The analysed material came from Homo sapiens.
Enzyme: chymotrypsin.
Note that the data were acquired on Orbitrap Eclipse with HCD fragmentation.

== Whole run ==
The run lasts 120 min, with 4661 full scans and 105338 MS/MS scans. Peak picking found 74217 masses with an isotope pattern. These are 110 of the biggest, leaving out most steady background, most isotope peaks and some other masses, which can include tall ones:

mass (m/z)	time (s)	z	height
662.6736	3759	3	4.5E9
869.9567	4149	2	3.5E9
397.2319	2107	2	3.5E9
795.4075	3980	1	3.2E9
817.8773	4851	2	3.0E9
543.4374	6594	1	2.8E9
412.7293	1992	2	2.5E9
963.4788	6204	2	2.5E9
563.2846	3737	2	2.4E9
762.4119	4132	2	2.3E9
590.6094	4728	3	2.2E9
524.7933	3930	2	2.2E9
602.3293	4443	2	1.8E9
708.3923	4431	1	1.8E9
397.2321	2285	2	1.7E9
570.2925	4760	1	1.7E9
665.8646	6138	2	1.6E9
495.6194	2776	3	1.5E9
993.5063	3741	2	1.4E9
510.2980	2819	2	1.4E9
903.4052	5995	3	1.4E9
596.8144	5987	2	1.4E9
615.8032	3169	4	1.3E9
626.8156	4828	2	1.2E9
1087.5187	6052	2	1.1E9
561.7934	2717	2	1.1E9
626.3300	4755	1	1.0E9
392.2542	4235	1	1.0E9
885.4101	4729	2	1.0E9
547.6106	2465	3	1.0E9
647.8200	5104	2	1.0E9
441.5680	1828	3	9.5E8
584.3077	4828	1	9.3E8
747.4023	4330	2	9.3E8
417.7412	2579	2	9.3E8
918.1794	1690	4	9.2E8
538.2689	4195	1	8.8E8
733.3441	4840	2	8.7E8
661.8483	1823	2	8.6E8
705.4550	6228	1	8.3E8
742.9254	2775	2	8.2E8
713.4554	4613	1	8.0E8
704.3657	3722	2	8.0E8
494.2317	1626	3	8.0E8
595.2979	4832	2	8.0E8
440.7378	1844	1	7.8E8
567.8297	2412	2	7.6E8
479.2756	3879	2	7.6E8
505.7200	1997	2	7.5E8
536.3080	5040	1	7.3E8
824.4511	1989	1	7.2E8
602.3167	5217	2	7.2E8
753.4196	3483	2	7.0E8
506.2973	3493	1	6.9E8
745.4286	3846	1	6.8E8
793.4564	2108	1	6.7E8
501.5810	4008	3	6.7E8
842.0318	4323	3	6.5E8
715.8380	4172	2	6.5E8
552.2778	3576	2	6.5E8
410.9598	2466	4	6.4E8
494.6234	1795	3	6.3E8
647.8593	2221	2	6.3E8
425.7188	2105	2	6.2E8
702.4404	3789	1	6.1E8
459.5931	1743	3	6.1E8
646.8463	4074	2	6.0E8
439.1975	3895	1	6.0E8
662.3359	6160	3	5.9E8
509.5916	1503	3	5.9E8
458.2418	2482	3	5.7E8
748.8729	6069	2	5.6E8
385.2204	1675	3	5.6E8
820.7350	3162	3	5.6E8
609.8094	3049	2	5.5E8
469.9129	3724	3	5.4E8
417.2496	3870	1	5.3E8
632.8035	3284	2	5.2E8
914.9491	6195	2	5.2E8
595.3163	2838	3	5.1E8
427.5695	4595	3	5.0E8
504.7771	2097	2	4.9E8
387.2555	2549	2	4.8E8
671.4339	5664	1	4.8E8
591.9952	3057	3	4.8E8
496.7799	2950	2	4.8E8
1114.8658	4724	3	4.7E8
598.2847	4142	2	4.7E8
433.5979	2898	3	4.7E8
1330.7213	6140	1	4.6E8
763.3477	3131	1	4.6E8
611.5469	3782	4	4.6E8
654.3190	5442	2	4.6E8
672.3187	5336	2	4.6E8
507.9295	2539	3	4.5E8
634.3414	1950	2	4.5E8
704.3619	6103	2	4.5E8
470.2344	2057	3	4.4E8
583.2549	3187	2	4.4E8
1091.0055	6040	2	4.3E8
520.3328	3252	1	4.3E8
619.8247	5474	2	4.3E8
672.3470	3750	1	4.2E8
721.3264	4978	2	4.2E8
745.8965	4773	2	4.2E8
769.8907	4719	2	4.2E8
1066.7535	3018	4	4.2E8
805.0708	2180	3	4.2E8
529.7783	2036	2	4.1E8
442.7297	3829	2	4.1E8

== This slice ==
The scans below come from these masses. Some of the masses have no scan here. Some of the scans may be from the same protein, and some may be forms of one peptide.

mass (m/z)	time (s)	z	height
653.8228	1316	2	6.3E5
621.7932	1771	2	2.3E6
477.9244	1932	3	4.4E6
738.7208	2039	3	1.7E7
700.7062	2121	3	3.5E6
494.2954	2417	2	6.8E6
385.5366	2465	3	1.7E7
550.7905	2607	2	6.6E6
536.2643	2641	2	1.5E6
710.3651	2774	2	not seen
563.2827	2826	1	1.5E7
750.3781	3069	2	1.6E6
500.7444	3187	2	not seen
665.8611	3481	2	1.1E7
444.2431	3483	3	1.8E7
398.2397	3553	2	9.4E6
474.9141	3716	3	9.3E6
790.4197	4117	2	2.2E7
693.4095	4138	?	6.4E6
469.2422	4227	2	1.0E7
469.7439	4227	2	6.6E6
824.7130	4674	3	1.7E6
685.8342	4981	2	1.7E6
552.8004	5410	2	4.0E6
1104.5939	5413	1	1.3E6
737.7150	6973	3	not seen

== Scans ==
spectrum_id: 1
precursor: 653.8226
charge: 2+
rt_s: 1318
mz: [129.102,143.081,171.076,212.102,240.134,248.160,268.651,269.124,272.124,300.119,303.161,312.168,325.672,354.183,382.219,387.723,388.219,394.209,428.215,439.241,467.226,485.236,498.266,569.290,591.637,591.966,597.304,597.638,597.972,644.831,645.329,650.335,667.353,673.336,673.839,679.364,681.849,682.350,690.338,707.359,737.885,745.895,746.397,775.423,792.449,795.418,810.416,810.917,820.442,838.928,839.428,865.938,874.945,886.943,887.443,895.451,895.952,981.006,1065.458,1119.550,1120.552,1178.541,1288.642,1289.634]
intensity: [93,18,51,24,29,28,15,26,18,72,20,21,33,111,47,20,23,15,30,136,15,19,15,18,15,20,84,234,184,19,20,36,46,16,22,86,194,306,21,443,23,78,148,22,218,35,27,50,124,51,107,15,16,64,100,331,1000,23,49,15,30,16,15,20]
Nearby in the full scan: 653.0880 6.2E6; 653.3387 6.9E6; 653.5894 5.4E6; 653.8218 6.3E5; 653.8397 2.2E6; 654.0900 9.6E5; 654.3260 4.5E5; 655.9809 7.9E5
Rank 1: KISEEDELDTK
Estimated confidence: 0.45
Source protein: Astrocytic phosphoprotein PEA-15 (PEA15, Q15121), if the peptide is right
Ions assigned: y1-H2O (129.102) | y2 (248.160) | y5++ (303.161) | b5-H2O (569.290) | y9 (1065.458) | y10 (1178.541)

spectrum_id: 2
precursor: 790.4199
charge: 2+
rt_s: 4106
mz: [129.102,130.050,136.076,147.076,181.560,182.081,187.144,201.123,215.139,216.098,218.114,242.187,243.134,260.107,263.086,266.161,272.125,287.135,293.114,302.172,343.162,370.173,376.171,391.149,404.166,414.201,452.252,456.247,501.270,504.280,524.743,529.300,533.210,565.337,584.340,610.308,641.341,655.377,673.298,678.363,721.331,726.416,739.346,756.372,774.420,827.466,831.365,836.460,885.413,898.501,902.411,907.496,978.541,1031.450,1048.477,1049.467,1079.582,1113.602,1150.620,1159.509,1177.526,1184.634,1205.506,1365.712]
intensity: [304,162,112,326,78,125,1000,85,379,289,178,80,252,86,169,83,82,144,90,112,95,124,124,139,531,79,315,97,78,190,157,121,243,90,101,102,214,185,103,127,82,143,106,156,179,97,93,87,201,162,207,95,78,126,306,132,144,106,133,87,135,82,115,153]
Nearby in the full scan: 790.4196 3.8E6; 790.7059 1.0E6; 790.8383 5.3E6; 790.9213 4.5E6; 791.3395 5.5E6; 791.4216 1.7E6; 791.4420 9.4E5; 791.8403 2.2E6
Rank 1: TISQATAAGDVIKAAY
Estimated confidence: 0.99
Source protein: Cytochrome b-c1 complex subunit 2, mitochondrial (UQCRC2, P22695)
Ions assigned: Y immonium (136.076) | y1 (182.081) | a2 (187.144) | b2 (215.139) | GDV internal (272.125) | SQA internal (287.135) | b3 (302.172) | AGDV internal (343.162) | y4 (452.252) | b5 (501.270) | y5 (565.337) | y8 (836.460) | y9 (907.496) | y10 (978.541) | y11 (1079.582) | y12 (1150.620) | y14 (1365.712)

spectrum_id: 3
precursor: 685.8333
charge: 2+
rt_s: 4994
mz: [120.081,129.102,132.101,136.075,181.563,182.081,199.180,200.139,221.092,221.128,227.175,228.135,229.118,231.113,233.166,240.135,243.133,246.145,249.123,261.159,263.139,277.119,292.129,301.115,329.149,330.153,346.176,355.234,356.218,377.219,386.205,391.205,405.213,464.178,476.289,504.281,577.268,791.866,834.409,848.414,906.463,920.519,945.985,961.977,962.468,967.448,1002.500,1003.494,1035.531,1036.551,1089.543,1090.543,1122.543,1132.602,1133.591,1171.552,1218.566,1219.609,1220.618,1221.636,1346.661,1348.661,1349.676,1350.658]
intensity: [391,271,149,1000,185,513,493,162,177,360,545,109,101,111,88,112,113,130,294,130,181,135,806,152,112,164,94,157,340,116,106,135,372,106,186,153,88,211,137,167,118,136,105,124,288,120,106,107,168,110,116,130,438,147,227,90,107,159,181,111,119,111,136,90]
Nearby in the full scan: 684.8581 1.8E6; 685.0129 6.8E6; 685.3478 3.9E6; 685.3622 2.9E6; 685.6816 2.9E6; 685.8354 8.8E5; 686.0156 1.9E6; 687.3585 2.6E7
Rank 1: TFSEENVIREF
Estimated confidence: 0.90
Source protein: Thioredoxin-related transmembrane protein 2 (TMX2, Q9Y320)
Ions assigned: F immonium (120.081) | a2 (221.128) | b2-H2O (231.113) | b2 (249.123) | y2-H2O (277.119) | y7 (906.463) | y8 (1035.531) | y9 (1122.543)

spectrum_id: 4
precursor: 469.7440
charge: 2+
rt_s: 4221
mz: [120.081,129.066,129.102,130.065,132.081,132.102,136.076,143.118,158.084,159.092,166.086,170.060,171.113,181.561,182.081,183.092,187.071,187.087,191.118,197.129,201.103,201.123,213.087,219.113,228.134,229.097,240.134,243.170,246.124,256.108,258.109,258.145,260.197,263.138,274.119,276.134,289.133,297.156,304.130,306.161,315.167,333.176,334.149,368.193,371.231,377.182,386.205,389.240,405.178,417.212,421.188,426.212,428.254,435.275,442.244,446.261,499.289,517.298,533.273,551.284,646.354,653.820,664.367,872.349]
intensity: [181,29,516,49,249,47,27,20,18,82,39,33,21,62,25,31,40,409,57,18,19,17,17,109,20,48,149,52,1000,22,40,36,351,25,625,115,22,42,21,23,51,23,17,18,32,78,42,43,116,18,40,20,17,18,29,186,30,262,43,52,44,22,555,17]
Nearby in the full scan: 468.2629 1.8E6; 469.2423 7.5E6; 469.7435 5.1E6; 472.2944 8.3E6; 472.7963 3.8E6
Rank 1: SWFAGEKL as its M+1 isotope
Estimated confidence: 0.99
Source protein: Glutathione S-transferase Mu 3 (GSTM3, P21266)
Ions assigned: F immonium (120.081) | AG internal (129.066) | y1 (132.102) | W immonium (159.092) | GE internal (187.071) | FA-CO internal (191.118) | FA internal (219.113) | EK-H2O internal (240.134) | y2-NH3 (243.170) | a2 (246.124) | b2-H2O (256.108) | AGE internal (258.109) | EK internal (258.145) | y2 (260.197) | b2 (274.119) | FAG internal (276.134) | GEK-H2O internal (297.156) | GEK internal (315.167) | y3-H2O (371.231) | AGEK internal (386.205) | y3 (389.240) | FAGE internal (405.178) | y7-NH3++ (417.212) | b3 (421.188) | y4-H2O (428.254) | y4 (446.261) | y5-H2O (499.289) | y5 (517.298) | y6-H2O (646.354) | y6 (664.367)

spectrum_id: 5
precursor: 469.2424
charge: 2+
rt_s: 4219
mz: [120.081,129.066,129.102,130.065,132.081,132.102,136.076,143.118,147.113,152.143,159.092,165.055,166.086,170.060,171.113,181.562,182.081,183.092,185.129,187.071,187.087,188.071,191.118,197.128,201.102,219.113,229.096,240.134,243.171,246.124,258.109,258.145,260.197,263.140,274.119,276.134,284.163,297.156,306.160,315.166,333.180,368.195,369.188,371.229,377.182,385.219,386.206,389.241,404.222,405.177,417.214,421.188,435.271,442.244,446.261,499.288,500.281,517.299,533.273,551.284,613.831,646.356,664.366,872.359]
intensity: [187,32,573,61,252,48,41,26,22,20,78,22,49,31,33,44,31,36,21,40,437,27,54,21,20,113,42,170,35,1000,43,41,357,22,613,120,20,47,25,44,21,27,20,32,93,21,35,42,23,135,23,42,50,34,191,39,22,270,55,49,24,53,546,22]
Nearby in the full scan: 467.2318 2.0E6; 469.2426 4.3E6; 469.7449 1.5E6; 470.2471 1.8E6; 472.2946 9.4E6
Rank 1: SWFAGEKL
Estimated confidence: 0.99
Source protein: Glutathione S-transferase Mu 3 (GSTM3, P21266)
Ions assigned: F immonium (120.081) | AG internal (129.066) | y1 (132.102) | W immonium (159.092) | GE internal (187.071) | FA-CO internal (191.118) | FA internal (219.113) | EK-H2O internal (240.134) | y2-NH3 (243.171) | a2 (246.124) | AGE internal (258.109) | EK internal (258.145) | y2 (260.197) | b2 (274.119) | FAG internal (276.134) | GEK-H2O internal (297.156) | GEK internal (315.166) | y3-H2O (371.229) | AGEK internal (386.206) | y3 (389.241) | FAGE internal (405.177) | y7-NH3++ (417.214) | b3 (421.188) | y4 (446.261) | y5-H2O (499.288) | y5 (517.299) | y6-H2O (646.356) | y6 (664.366)

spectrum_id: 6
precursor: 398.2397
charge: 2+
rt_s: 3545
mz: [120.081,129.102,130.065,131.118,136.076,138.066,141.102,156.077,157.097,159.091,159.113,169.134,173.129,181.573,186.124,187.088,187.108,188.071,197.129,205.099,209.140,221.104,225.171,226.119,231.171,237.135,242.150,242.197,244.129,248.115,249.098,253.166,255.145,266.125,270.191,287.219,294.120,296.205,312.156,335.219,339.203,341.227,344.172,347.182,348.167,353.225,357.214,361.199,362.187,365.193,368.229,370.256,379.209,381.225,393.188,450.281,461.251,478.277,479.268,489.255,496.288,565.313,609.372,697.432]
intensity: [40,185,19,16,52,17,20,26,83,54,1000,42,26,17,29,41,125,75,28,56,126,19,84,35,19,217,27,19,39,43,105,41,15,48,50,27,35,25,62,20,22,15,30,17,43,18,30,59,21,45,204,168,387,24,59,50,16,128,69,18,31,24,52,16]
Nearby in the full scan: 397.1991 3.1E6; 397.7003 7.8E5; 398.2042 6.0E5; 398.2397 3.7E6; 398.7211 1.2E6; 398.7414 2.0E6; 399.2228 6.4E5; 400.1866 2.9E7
Rank 1: SVLQHVL
Estimated confidence: 0.90
Source protein: Cytochrome b-c1 complex subunit 2, mitochondrial (UQCRC2, P22695)
Ions assigned: a2 (159.113) | b2 (187.108) | y2 (231.171) | QHV internal (365.193) | y3 (368.229) | LQH internal (379.209) | y4-H2O (478.277) | y4 (496.288) | b5 (565.313) | y5 (609.372)

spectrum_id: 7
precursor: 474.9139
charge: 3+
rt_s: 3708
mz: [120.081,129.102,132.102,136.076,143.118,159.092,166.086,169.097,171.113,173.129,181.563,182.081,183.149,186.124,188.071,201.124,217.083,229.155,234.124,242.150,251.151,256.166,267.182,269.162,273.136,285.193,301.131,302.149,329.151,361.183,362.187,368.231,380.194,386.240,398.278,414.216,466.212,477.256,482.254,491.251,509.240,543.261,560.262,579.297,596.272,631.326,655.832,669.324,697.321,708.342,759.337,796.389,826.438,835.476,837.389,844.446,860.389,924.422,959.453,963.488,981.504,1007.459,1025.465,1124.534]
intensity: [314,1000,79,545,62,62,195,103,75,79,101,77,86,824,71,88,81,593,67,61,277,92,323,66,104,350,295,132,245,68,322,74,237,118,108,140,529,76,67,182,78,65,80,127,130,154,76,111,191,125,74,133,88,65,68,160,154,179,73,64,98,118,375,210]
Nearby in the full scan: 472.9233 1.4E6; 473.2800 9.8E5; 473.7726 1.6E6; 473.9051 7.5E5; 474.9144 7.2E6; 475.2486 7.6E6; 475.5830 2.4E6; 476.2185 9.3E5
Rank 1: IGKVTSEELHYF
Estimated confidence: 0.99
Source protein: Cytochrome b-c1 complex subunit 2, mitochondrial (UQCRC2, P22695)
Ions assigned: F immonium (120.081) | Y immonium (136.076) | a2 (143.118) | y1 (166.086) | b2 (171.113) | GKV internal (285.193) | y2 (329.151) | ELH-H2O internal (362.187) | ELH internal (380.194) | GKVT internal (386.240) | b4 (398.278) | b8-NH3++ (414.216) | y3 (466.212) | EELH internal (509.240) | ELHY internal (543.261) | y4 (579.297) | y5 (708.342) | b8-H2O (826.438) | y6 (837.389) | b8 (844.446) | y7 (924.422) | y8-H2O (1007.459) | y8 (1025.465) | y9 (1124.534)

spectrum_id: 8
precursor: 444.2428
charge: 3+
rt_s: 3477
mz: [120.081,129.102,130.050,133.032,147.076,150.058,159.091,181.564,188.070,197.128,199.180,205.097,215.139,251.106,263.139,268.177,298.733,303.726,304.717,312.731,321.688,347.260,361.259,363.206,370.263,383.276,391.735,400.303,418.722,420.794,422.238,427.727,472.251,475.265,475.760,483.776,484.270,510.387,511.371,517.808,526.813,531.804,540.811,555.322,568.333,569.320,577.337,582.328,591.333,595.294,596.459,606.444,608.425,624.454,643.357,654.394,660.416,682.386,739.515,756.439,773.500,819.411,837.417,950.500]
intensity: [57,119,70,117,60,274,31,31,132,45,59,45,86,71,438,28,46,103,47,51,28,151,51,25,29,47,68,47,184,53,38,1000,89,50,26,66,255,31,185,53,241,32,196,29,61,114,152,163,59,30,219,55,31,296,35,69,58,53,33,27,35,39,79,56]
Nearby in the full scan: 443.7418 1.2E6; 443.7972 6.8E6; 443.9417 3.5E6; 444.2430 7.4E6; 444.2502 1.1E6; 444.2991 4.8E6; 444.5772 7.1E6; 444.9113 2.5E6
Rank 1: EISRRPDLLTM
Estimated confidence: 0.99
Source protein: Astrocytic phosphoprotein PEA-15 (PEA15, Q15121)
Ions assigned: y1 (150.058) | a2 (215.139) | y2 (251.106) | b5++ (321.688) | b7-H2O++ (418.722) | b7++ (427.727) | b8-H2O++ (475.265) | b8-NH3++ (475.760) | b8++ (484.270) | b9-H2O++ (531.804) | b9++ (540.811) | b10-H2O++ (582.328) | b10++ (591.333) | b7-NH3 (837.417) | b8-NH3 (950.500)

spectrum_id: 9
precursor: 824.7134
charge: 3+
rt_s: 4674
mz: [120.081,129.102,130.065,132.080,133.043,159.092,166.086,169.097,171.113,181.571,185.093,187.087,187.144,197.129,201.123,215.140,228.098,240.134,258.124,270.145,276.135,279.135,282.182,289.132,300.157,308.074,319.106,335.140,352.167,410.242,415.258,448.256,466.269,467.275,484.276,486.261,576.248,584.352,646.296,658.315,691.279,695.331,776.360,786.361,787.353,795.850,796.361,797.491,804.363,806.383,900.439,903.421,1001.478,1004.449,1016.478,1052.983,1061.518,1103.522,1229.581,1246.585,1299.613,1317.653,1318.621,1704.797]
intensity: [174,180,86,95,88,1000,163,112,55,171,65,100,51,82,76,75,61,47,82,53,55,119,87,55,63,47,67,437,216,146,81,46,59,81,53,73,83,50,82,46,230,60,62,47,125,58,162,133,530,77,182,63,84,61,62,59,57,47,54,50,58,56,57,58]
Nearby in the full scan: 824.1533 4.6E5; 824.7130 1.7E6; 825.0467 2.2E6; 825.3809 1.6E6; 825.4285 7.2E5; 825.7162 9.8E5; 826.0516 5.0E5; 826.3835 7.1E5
Rank 1: SAC(+57.02)KEDIPSEKSEEITTGSAWF
Estimated confidence: 0.90
Source protein: Astrocytic phosphoprotein PEA-15 (PEA15, Q15121)
Ions assigned: F immonium (120.081) | C(cam) immonium (133.043) | W immonium (159.092) | y1 (166.086) | b3 (319.106) | y2 (352.167) | KEDI internal (486.261) | b5 (576.248) | b6 (691.279) | a7 (776.360) | y14++ (786.361) | b14-NH3++ (787.353) | b14++ (795.850) | b7 (804.363) | y18-H2O++ (1004.449) | b19-H2O++ (1016.478)

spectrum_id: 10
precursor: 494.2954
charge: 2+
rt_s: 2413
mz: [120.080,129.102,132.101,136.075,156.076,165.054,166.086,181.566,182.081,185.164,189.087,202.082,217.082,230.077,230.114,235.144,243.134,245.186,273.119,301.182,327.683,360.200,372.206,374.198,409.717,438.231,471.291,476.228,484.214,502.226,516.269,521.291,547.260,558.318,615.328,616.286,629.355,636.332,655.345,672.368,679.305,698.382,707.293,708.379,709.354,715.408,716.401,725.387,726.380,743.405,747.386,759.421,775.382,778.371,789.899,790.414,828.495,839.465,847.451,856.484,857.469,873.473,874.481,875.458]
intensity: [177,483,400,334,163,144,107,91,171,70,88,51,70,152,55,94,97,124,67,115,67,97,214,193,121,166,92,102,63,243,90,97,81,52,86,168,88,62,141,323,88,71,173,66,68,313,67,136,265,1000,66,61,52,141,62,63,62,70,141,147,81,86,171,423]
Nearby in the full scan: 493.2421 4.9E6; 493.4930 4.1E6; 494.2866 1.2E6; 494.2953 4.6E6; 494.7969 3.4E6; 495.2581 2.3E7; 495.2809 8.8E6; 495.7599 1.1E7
Rank 1: KITQSNAIL
Estimated confidence: 0.99
Source protein: Glutathione S-transferase Mu 3 (GSTM3, P21266) (or a close relative)
Ions assigned: y1 (132.101) | y2 (245.186) | SNA internal (273.119) | b6-H2O++ (327.683) | b7++ (372.206) | b4 (471.291) | b5 (558.318) | b6-NH3 (655.345) | b6 (672.368) | a7 (715.408) | b7-H2O (725.387) | b7-NH3 (726.380) | b7 (743.405) | a8 (828.495) | b8-NH3 (839.465) | b8 (856.484)

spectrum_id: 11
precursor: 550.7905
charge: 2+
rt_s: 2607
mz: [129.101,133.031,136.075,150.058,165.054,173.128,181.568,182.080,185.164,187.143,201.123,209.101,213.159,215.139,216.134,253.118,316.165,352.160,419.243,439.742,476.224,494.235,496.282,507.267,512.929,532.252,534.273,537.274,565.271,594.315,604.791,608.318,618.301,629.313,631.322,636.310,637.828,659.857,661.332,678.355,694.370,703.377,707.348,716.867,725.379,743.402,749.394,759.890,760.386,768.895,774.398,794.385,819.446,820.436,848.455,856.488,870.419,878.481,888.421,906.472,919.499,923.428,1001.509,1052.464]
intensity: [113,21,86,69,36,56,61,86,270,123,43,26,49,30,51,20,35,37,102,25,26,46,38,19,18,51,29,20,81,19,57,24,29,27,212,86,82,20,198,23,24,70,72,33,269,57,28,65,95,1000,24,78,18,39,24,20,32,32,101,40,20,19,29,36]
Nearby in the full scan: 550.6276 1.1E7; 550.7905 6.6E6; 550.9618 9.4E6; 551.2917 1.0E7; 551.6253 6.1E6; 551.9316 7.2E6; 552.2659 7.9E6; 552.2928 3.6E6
Rank 1: VIENLHAAAY
Estimated confidence: 0.80
Source protein: Cytochrome b-c1 complex subunit 2, mitochondrial (UQCRC2, P22695), if the peptide is right
Ions assigned: Y immonium (136.075) | y1 (182.080) | a2 (185.164) | b2 (213.159) | y2 (253.118) | y5 (532.252) | b7-NH3 (760.386) | b8 (848.455) | y8-H2O (870.419) | y8 (888.421) | b9 (919.499) | y9 (1001.509)

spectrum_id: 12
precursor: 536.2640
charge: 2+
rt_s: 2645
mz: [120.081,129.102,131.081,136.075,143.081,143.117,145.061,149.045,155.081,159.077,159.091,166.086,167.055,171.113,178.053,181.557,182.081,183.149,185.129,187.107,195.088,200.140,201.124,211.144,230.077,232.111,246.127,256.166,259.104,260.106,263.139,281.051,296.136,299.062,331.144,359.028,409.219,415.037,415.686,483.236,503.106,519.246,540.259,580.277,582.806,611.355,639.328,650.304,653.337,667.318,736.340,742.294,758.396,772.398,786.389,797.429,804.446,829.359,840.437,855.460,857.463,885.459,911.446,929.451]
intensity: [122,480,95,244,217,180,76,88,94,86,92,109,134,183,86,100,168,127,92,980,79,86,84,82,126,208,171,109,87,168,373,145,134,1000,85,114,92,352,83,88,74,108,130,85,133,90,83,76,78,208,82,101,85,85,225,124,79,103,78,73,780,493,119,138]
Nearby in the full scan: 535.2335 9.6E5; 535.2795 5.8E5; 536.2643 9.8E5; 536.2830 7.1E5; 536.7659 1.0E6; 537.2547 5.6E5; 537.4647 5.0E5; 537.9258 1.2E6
Rank 1: AASGNLGHTPF
Estimated confidence: 0.50
Source protein: Cytochrome b-c1 complex subunit 2, mitochondrial (UQCRC2, P22695), if the peptide is right
Ions assigned: F immonium (120.081) | b2 (143.081) | y1 (166.086) | y2 (263.139) | y4-H2O (483.236) | y5-H2O (540.259) | y6-H2O (653.337) | y9-H2O (911.446) | y9 (929.451)

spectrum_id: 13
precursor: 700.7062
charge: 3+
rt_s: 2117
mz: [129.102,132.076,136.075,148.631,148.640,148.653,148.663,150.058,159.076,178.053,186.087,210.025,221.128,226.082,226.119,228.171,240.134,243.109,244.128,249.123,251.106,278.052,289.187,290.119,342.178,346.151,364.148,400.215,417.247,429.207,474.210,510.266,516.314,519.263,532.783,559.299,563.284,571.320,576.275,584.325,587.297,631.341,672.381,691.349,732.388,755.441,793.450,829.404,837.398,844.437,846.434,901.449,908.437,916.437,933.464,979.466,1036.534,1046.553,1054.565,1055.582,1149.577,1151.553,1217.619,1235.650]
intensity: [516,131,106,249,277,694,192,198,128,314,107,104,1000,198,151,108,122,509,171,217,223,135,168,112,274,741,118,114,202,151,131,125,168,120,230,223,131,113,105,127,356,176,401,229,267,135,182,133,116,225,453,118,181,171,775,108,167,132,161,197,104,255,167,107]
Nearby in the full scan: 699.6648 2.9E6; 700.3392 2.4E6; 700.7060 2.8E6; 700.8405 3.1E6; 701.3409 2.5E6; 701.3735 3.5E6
Rank 1: NQVKTIAQGNLSNTDVQAAK
Estimated confidence: 0.99
Source protein: Cytochrome b-c1 complex subunit 2, mitochondrial (UQCRC2, P22695)
Ions assigned: y1-H2O (129.102) | b2-NH3 (226.082) | b2 (243.109) | y3 (289.187) | b3 (342.178) | y4-NH3 (400.215) | y4 (417.247) | NLSN internal (429.207) | y5 (516.314) | b5 (571.320) | b11++ (584.325) | y6 (631.341) | y7 (732.388) | b7 (755.441) | y8-NH3 (829.404) | y8 (846.434) | y9-NH3 (916.437) | y9 (933.464) | y10 (1046.553) | b10 (1054.565) | y12 (1217.619)

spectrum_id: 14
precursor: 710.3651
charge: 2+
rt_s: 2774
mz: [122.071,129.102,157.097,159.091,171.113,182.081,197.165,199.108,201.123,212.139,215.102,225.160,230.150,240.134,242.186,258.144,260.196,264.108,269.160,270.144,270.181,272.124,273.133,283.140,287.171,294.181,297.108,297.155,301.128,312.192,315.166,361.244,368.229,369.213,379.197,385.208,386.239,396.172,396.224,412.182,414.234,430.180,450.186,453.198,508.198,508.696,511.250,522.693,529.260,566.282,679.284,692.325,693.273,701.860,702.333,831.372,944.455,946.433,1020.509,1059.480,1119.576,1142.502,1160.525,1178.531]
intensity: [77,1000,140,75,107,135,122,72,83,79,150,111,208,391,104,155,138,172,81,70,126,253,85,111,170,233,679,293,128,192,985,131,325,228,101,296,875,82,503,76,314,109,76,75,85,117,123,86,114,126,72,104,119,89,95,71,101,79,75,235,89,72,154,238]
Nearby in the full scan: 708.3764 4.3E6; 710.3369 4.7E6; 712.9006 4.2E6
Rank 1: KISEEDELDTKL
Estimated confidence: 0.90
Source protein: Astrocytic phosphoprotein PEA-15 (PEA15, Q15121)
Ions assigned: b2-NH3 (225.160) | b2 (242.186) | y2 (260.196) | b3-NH3 (312.192) | y3 (361.244) | b6 (702.333) | b7 (831.372) | b8 (944.455) | b9 (1059.480) | b10 (1160.525) | y10 (1178.531)

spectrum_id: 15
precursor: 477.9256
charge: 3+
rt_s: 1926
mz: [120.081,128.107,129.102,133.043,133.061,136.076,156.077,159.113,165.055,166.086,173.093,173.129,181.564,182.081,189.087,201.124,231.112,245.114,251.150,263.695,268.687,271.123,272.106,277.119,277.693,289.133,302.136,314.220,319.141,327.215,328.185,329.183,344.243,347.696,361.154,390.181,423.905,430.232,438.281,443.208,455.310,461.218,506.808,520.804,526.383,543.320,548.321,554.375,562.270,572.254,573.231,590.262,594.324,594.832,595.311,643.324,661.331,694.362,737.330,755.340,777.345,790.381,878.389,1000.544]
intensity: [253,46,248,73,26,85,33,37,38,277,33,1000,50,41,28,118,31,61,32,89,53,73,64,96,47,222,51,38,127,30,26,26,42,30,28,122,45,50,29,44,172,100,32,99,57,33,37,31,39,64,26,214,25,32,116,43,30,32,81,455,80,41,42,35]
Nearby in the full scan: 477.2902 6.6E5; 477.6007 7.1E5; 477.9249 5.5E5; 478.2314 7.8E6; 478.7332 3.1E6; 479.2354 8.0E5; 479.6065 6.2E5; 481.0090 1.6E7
Rank 1: RIGKVTSEELHY
Estimated confidence: 0.90
Source protein: Cytochrome b-c1 complex subunit 2, mitochondrial (UQCRC2, P22695)
Ions assigned: Y immonium (136.076) | y1 (182.081) | b5-H2O++ (268.687) | b5++ (277.693) | y2 (319.141) | b3 (327.215) | b4-NH3 (438.281) | b4 (455.310) | a5 (526.383) | b5 (554.375) | y6 (777.345) | y7 (878.389) | b9 (1000.544)

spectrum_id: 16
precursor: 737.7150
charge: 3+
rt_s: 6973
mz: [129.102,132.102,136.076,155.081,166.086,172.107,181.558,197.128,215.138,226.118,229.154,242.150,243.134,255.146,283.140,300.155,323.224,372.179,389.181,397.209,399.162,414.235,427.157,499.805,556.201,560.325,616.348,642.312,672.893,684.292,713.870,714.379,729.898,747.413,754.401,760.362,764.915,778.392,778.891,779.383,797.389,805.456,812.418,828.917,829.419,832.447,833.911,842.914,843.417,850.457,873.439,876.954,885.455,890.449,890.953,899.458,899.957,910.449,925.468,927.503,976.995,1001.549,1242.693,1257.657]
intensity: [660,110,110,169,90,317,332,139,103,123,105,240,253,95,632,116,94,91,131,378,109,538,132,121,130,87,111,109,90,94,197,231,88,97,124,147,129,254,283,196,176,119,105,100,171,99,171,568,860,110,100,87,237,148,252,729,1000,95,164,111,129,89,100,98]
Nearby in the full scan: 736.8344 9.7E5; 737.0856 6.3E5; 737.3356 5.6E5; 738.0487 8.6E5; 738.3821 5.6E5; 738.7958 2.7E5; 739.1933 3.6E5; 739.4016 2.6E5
Rank 1: SSDHEKLKPQYLEELPGQL
Estimated confidence: 0.99
Source protein: Glutathione S-transferase Mu 3 (GSTM3, P21266)
Ions assigned: y1 (132.102) | Y immonium (136.076) | y2-H2O (242.150) | y2-NH3 (243.134) | PGQ internal (283.140) | y3-NH3 (300.155) | LEE internal (372.179) | PQY internal (389.181) | y4-NH3 (397.209) | a4 (399.162) | y4 (414.235) | b4 (427.157) | b5 (556.201) | b6 (684.292) | b12++ (713.870) | b13++ (778.392) | b13++ iso1 (778.891) | b14-H2O++ (833.911) | b14++ (842.914) | b14++ iso1 (843.417) | b15-H2O++ (890.449) | b15-H2O++ iso1 (890.953) | b15++ (899.458) | b15++ iso1 (899.957) | b8 (925.468)

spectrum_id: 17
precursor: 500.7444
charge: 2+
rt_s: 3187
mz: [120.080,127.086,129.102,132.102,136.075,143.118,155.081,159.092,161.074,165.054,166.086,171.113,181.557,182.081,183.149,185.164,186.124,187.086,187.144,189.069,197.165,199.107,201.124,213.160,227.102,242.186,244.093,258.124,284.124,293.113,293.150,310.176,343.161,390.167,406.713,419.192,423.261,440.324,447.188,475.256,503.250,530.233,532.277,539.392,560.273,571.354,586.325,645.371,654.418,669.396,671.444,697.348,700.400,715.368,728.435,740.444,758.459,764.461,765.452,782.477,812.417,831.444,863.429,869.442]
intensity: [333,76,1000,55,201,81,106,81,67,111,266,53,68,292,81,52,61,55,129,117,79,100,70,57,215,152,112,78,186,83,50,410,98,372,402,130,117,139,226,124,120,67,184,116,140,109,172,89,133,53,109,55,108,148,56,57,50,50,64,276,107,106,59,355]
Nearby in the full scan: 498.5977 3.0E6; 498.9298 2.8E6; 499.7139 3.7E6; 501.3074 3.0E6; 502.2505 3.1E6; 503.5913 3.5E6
Rank 1: MGPEYIKY
Estimated confidence: 0.99
Source protein: Thioredoxin-related transmembrane protein 2 (TMX2, Q9Y320)
Ions assigned: Y immonium (136.075) | a2 (161.074) | y1 (182.081) | b2 (189.069) | GPE internal (284.124) | y2-NH3 (293.150) | y2 (310.176) | PEY internal (390.167) | y6++ (406.713) | y3 (423.261) | GPEY internal (447.188) | PEYI internal (503.250) | y4 (586.325) | y5 (715.368) | y6 (812.417) | y7 (869.442)

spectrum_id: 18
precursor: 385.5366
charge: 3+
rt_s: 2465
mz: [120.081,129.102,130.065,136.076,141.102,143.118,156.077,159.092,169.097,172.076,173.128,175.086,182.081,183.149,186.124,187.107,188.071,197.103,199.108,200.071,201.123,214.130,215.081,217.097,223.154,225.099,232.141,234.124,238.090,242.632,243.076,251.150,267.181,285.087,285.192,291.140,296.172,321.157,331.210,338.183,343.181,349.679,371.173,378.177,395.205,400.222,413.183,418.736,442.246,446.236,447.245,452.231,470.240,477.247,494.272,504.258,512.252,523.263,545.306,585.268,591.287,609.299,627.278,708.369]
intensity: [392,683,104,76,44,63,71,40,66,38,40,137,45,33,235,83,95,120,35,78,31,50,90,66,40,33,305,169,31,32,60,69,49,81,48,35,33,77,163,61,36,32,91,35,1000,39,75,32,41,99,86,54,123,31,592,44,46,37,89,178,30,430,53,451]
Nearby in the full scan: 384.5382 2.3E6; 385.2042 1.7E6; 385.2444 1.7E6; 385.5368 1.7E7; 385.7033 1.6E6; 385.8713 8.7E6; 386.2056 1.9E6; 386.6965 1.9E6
Rank 1: NFGKVDVGRY
Estimated confidence: 0.99
Source protein: Thioredoxin-related transmembrane protein 2 (TMX2, Q9Y320)
Ions assigned: F immonium (120.081) | Y immonium (136.076) | y1 (182.081) | GK internal (186.124) | GR internal (214.130) | a2 (234.124) | GKV internal (285.192) | y2-NH3 (321.157) | y2 (338.183) | y3-NH3 (378.177) | y3 (395.205) | GKVD internal (400.222) | y7++ (418.736) | y8++ (447.245) | y4-NH3 (477.247) | y4 (494.272) | y5-H2O (591.287) | y5 (609.299) | y6 (708.369)

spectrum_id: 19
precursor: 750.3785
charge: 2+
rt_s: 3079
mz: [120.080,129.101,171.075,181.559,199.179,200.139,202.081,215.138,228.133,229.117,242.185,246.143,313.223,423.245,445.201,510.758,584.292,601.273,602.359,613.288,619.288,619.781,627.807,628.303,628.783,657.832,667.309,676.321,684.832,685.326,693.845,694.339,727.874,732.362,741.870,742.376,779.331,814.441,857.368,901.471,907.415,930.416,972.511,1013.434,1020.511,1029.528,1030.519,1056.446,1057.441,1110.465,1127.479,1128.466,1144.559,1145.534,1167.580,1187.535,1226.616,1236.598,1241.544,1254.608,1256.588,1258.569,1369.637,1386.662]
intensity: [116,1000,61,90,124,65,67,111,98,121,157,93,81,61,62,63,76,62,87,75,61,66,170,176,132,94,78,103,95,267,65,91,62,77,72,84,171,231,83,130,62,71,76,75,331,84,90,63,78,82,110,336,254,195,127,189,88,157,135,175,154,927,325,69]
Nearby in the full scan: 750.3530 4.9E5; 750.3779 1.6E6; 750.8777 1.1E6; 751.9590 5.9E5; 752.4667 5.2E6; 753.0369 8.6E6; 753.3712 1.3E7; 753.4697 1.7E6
Rank 1: IKAGSRYEDFSNL
Estimated confidence: 0.99
Source protein: Cytochrome b-c1 complex subunit 2, mitochondrial (UQCRC2, P22695)
Ions assigned: F immonium (120.080) | KA internal (200.139) | SN internal (202.081) | y2-H2O (228.133) | y2-NH3 (229.117) | b2 (242.185) | y2 (246.143) | b3 (313.223) | b9++ (510.758) | b10++ (584.292) | b11-NH3++ (619.288) | b11++ (627.807) | b11++ iso1 (628.303) | b12-NH3++ (676.321) | b12++ (684.832) | y12-NH3++ (685.326) | precursor-NH3++ (741.870) | precursor-NH3++ iso1 (742.376) | b9 (1020.511) | b10 (1167.580) | y10 (1187.535) | a11 (1226.616) | b11-H2O (1236.598) | y11-NH3 (1241.544) | b11 (1254.608) | y11 (1258.569) | y12-NH3 (1369.637) | y12 (1386.662)

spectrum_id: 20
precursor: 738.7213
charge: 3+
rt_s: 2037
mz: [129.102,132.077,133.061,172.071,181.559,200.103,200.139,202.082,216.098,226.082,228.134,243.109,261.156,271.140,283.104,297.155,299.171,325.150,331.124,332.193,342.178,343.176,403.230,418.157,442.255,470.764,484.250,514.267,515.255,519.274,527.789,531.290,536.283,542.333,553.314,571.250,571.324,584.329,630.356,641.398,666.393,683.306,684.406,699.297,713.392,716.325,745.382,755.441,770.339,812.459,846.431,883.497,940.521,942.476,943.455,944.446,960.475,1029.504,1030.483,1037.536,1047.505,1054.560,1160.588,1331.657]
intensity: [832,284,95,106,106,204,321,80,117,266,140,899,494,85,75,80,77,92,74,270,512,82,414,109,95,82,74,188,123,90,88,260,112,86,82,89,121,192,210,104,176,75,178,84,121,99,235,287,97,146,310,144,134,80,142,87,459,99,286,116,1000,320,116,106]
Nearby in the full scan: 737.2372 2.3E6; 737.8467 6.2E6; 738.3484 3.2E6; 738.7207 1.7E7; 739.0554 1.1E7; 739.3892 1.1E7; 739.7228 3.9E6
Compared with scan 13, this peptide measures about 114.05 Da heavier. Recurring here: that scan's b2, b3, b5, b7, b10 and b11++. Shifted by that mass: that scan's y3 to 403.230 (y4 here), y4 to 531.290 (y5 here), y5 to 630.356 (y6 here), y6 to 745.382 (y7 here), y7 to 846.431 (y8 here).
Rank 1: NQVKTIAQGNLSNTDVQAAKN
Estimated confidence: 0.99
Source protein: Cytochrome b-c1 complex subunit 2, mitochondrial (UQCRC2, P22695)
Ions assigned: y1 (133.061) | GN internal (172.071) | AQ internal (200.103) | AK internal (200.139) | SN internal (202.082) | NT internal (216.098) | b2-NH3 (226.082) | QV internal (228.134) | b2 (243.109) | y2 (261.156) | QAA internal (271.140) | VQA internal (299.171) | b3-NH3 (325.150) | NTD internal (331.124) | y3 (332.193) | b3 (342.178) | y4 (403.230) | SNTD internal (418.157) | b8++ (442.255) | b9++ (470.764) | y5-NH3 (514.267) | y10-H2O++ (515.255) | b10-NH3++ (519.274) | b10++ (527.789) | y5 (531.290) | b5-H2O (553.314) | b5 (571.324) | b11++ (584.329) | y6 (630.356) | b6-H2O (666.393) | b6 (684.406) | y7 (745.382) | b7 (755.441) | y8 (846.431) | b8 (883.497) | b9 (940.521) | y9-NH3 (943.455) | y9 (960.475) | y10-H2O (1029.504) | y10-NH3 (1030.483) | b10-NH3 (1037.536) | y10 (1047.505) | b10 (1054.560) | y11 (1160.588) | y13 (1331.657)

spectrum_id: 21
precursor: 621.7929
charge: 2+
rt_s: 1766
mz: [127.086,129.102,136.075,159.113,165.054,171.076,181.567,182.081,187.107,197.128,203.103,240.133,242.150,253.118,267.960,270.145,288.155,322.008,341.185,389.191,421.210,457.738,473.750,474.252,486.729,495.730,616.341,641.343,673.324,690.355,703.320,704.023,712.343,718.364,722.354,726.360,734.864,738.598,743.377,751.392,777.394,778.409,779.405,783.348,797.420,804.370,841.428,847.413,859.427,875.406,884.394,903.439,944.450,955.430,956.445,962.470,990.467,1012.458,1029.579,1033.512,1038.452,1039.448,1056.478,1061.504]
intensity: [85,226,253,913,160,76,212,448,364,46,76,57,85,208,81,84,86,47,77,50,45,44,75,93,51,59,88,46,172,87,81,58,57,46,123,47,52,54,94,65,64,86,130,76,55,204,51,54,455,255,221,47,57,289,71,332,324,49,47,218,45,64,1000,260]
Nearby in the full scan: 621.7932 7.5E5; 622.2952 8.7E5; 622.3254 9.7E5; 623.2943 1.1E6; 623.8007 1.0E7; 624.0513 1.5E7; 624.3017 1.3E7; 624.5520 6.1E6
Rank 1: SVTATRENMAY
Estimated confidence: 0.99
Source protein: Cytochrome b-c1 complex subunit 2, mitochondrial (UQCRC2, P22695)
Ions assigned: Y immonium (136.075) | a2 (159.113) | y1 (182.081) | b2 (187.107) | y2 (253.118) | b3-H2O (270.145) | b3 (288.155) | b4-H2O (341.185) | b8-H2O++ (421.210) | b9-H2O++ (486.729) | b6 (616.341) | y6 (783.348) | b8 (859.427) | y7 (884.394) | y8 (955.430) | a9 (962.470) | b9 (990.467) | a10 (1033.512) | y9-NH3 (1039.448) | y9 (1056.478) | b10 (1061.504)

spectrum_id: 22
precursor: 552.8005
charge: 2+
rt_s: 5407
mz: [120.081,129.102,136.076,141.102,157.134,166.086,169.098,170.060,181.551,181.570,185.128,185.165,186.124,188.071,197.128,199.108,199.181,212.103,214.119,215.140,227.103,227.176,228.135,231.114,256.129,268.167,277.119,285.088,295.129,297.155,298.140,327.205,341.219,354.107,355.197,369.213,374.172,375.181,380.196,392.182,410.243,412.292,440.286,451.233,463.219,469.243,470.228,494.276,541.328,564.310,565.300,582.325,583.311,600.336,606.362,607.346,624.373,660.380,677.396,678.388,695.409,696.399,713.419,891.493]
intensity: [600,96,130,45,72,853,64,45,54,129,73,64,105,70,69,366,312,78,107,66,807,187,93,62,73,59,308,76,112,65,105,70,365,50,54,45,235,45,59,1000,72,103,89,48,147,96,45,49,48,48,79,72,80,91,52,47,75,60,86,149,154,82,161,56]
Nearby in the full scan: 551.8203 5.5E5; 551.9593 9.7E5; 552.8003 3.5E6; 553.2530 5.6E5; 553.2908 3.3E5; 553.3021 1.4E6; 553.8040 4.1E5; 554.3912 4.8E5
Rank 1: LLNVTTAPEF
Estimated confidence: 0.99
Source protein: Cytochrome b-c1 complex subunit 2, mitochondrial (UQCRC2, P22695)
Ions assigned: F immonium (120.081) | AP-CO internal (141.102) | y1 (166.086) | AP internal (169.098) | NV-CO internal (186.124) | PE-CO internal (199.108) | a2 (199.181) | NV internal (214.119) | PE internal (227.103) | b2 (227.176) | LN internal (228.135) | y2-H2O (277.119) | y2 (295.129) | APE internal (298.140) | LNV internal (327.205) | b3 (341.219) | y3-H2O (374.172) | y3 (392.182) | a4 (412.292) | b4 (440.286) | y4 (463.219) | b6-H2O (624.373) | b7-H2O (695.409) | b7-NH3 (696.399) | b7 (713.419)

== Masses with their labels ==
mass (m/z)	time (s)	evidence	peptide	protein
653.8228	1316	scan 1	KISEEDELDTK (only a guess)	PEA15, if the peptide is right
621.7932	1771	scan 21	SVTATRENMAY	UQCRC2
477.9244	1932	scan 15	RIGKVTSEELHY	UQCRC2
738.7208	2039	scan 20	NQVKTIAQGNLSNTDVQAAKN	UQCRC2
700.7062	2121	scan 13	NQVKTIAQGNLSNTDVQAAK	UQCRC2
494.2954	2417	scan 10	KITQSNAIL	GSTM3 (or a close relative)
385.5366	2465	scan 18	NFGKVDVGRY	TMX2
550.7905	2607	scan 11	VIENLHAAAY (uncertain)	UQCRC2, if the peptide is right
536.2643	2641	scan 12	AASGNLGHTPF (uncertain)	UQCRC2, if the peptide is right
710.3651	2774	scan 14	KISEEDELDTKL	PEA15
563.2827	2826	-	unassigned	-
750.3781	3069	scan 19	IKAGSRYEDFSNL	UQCRC2
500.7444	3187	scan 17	MGPEYIKY	TMX2
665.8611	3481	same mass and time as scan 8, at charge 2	EISRRPDLLTM	PEA15
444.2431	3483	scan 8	EISRRPDLLTM	PEA15
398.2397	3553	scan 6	SVLQHVL	UQCRC2
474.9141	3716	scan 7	IGKVTSEELHYF	UQCRC2
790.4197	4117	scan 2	TISQATAAGDVIKAAY	UQCRC2
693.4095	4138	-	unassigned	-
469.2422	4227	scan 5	SWFAGEKL	GSTM3
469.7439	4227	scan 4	SWFAGEKL as its M+1 isotope	GSTM3
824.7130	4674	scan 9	SAC(+57.02)KEDIPSEKSEEITTGSAWF	PEA15
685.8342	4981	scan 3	TFSEENVIREF	TMX2
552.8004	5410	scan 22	LLNVTTAPEF	UQCRC2
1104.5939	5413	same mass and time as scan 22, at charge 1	LLNVTTAPEF	UQCRC2
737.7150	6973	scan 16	SSDHEKLKPQYLEELPGQL	GSTM3

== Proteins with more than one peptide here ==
- Scans 2, 6, 7, 13, 15, 19, 20, 21 and 22: 9 peptides of Cytochrome b-c1 complex subunit 2, mitochondrial (UQCRC2, P22695). These scans cover residues 65-77, 111-121, 137-146, 196-208, 287-293 and 340-376 of its 453 residues. Scans 11 and 12 may belong here too.
- Scans 3, 17 and 18: 3 peptides of Thioredoxin-related transmembrane protein 2 (TMX2, Q9Y320). These scans cover residues 133-140, 190-199 and 245-255 of its 296 residues.
- Scans 4, 5, 10 and 16: 3 peptides of Glutathione S-transferase Mu 3 (GSTM3, P21266). These scans cover residues 73-81, 121-139 and 150-157 of its 225 residues. 1 of the peptides could also come from a close relative.
- Scans 8, 9 and 14: 3 peptides of Astrocytic phosphoprotein PEA-15 (PEA15, Q15121). These scans cover residues 25-46, 68-78 and 88-99 of its 130 residues. Scan 1 may belong here too.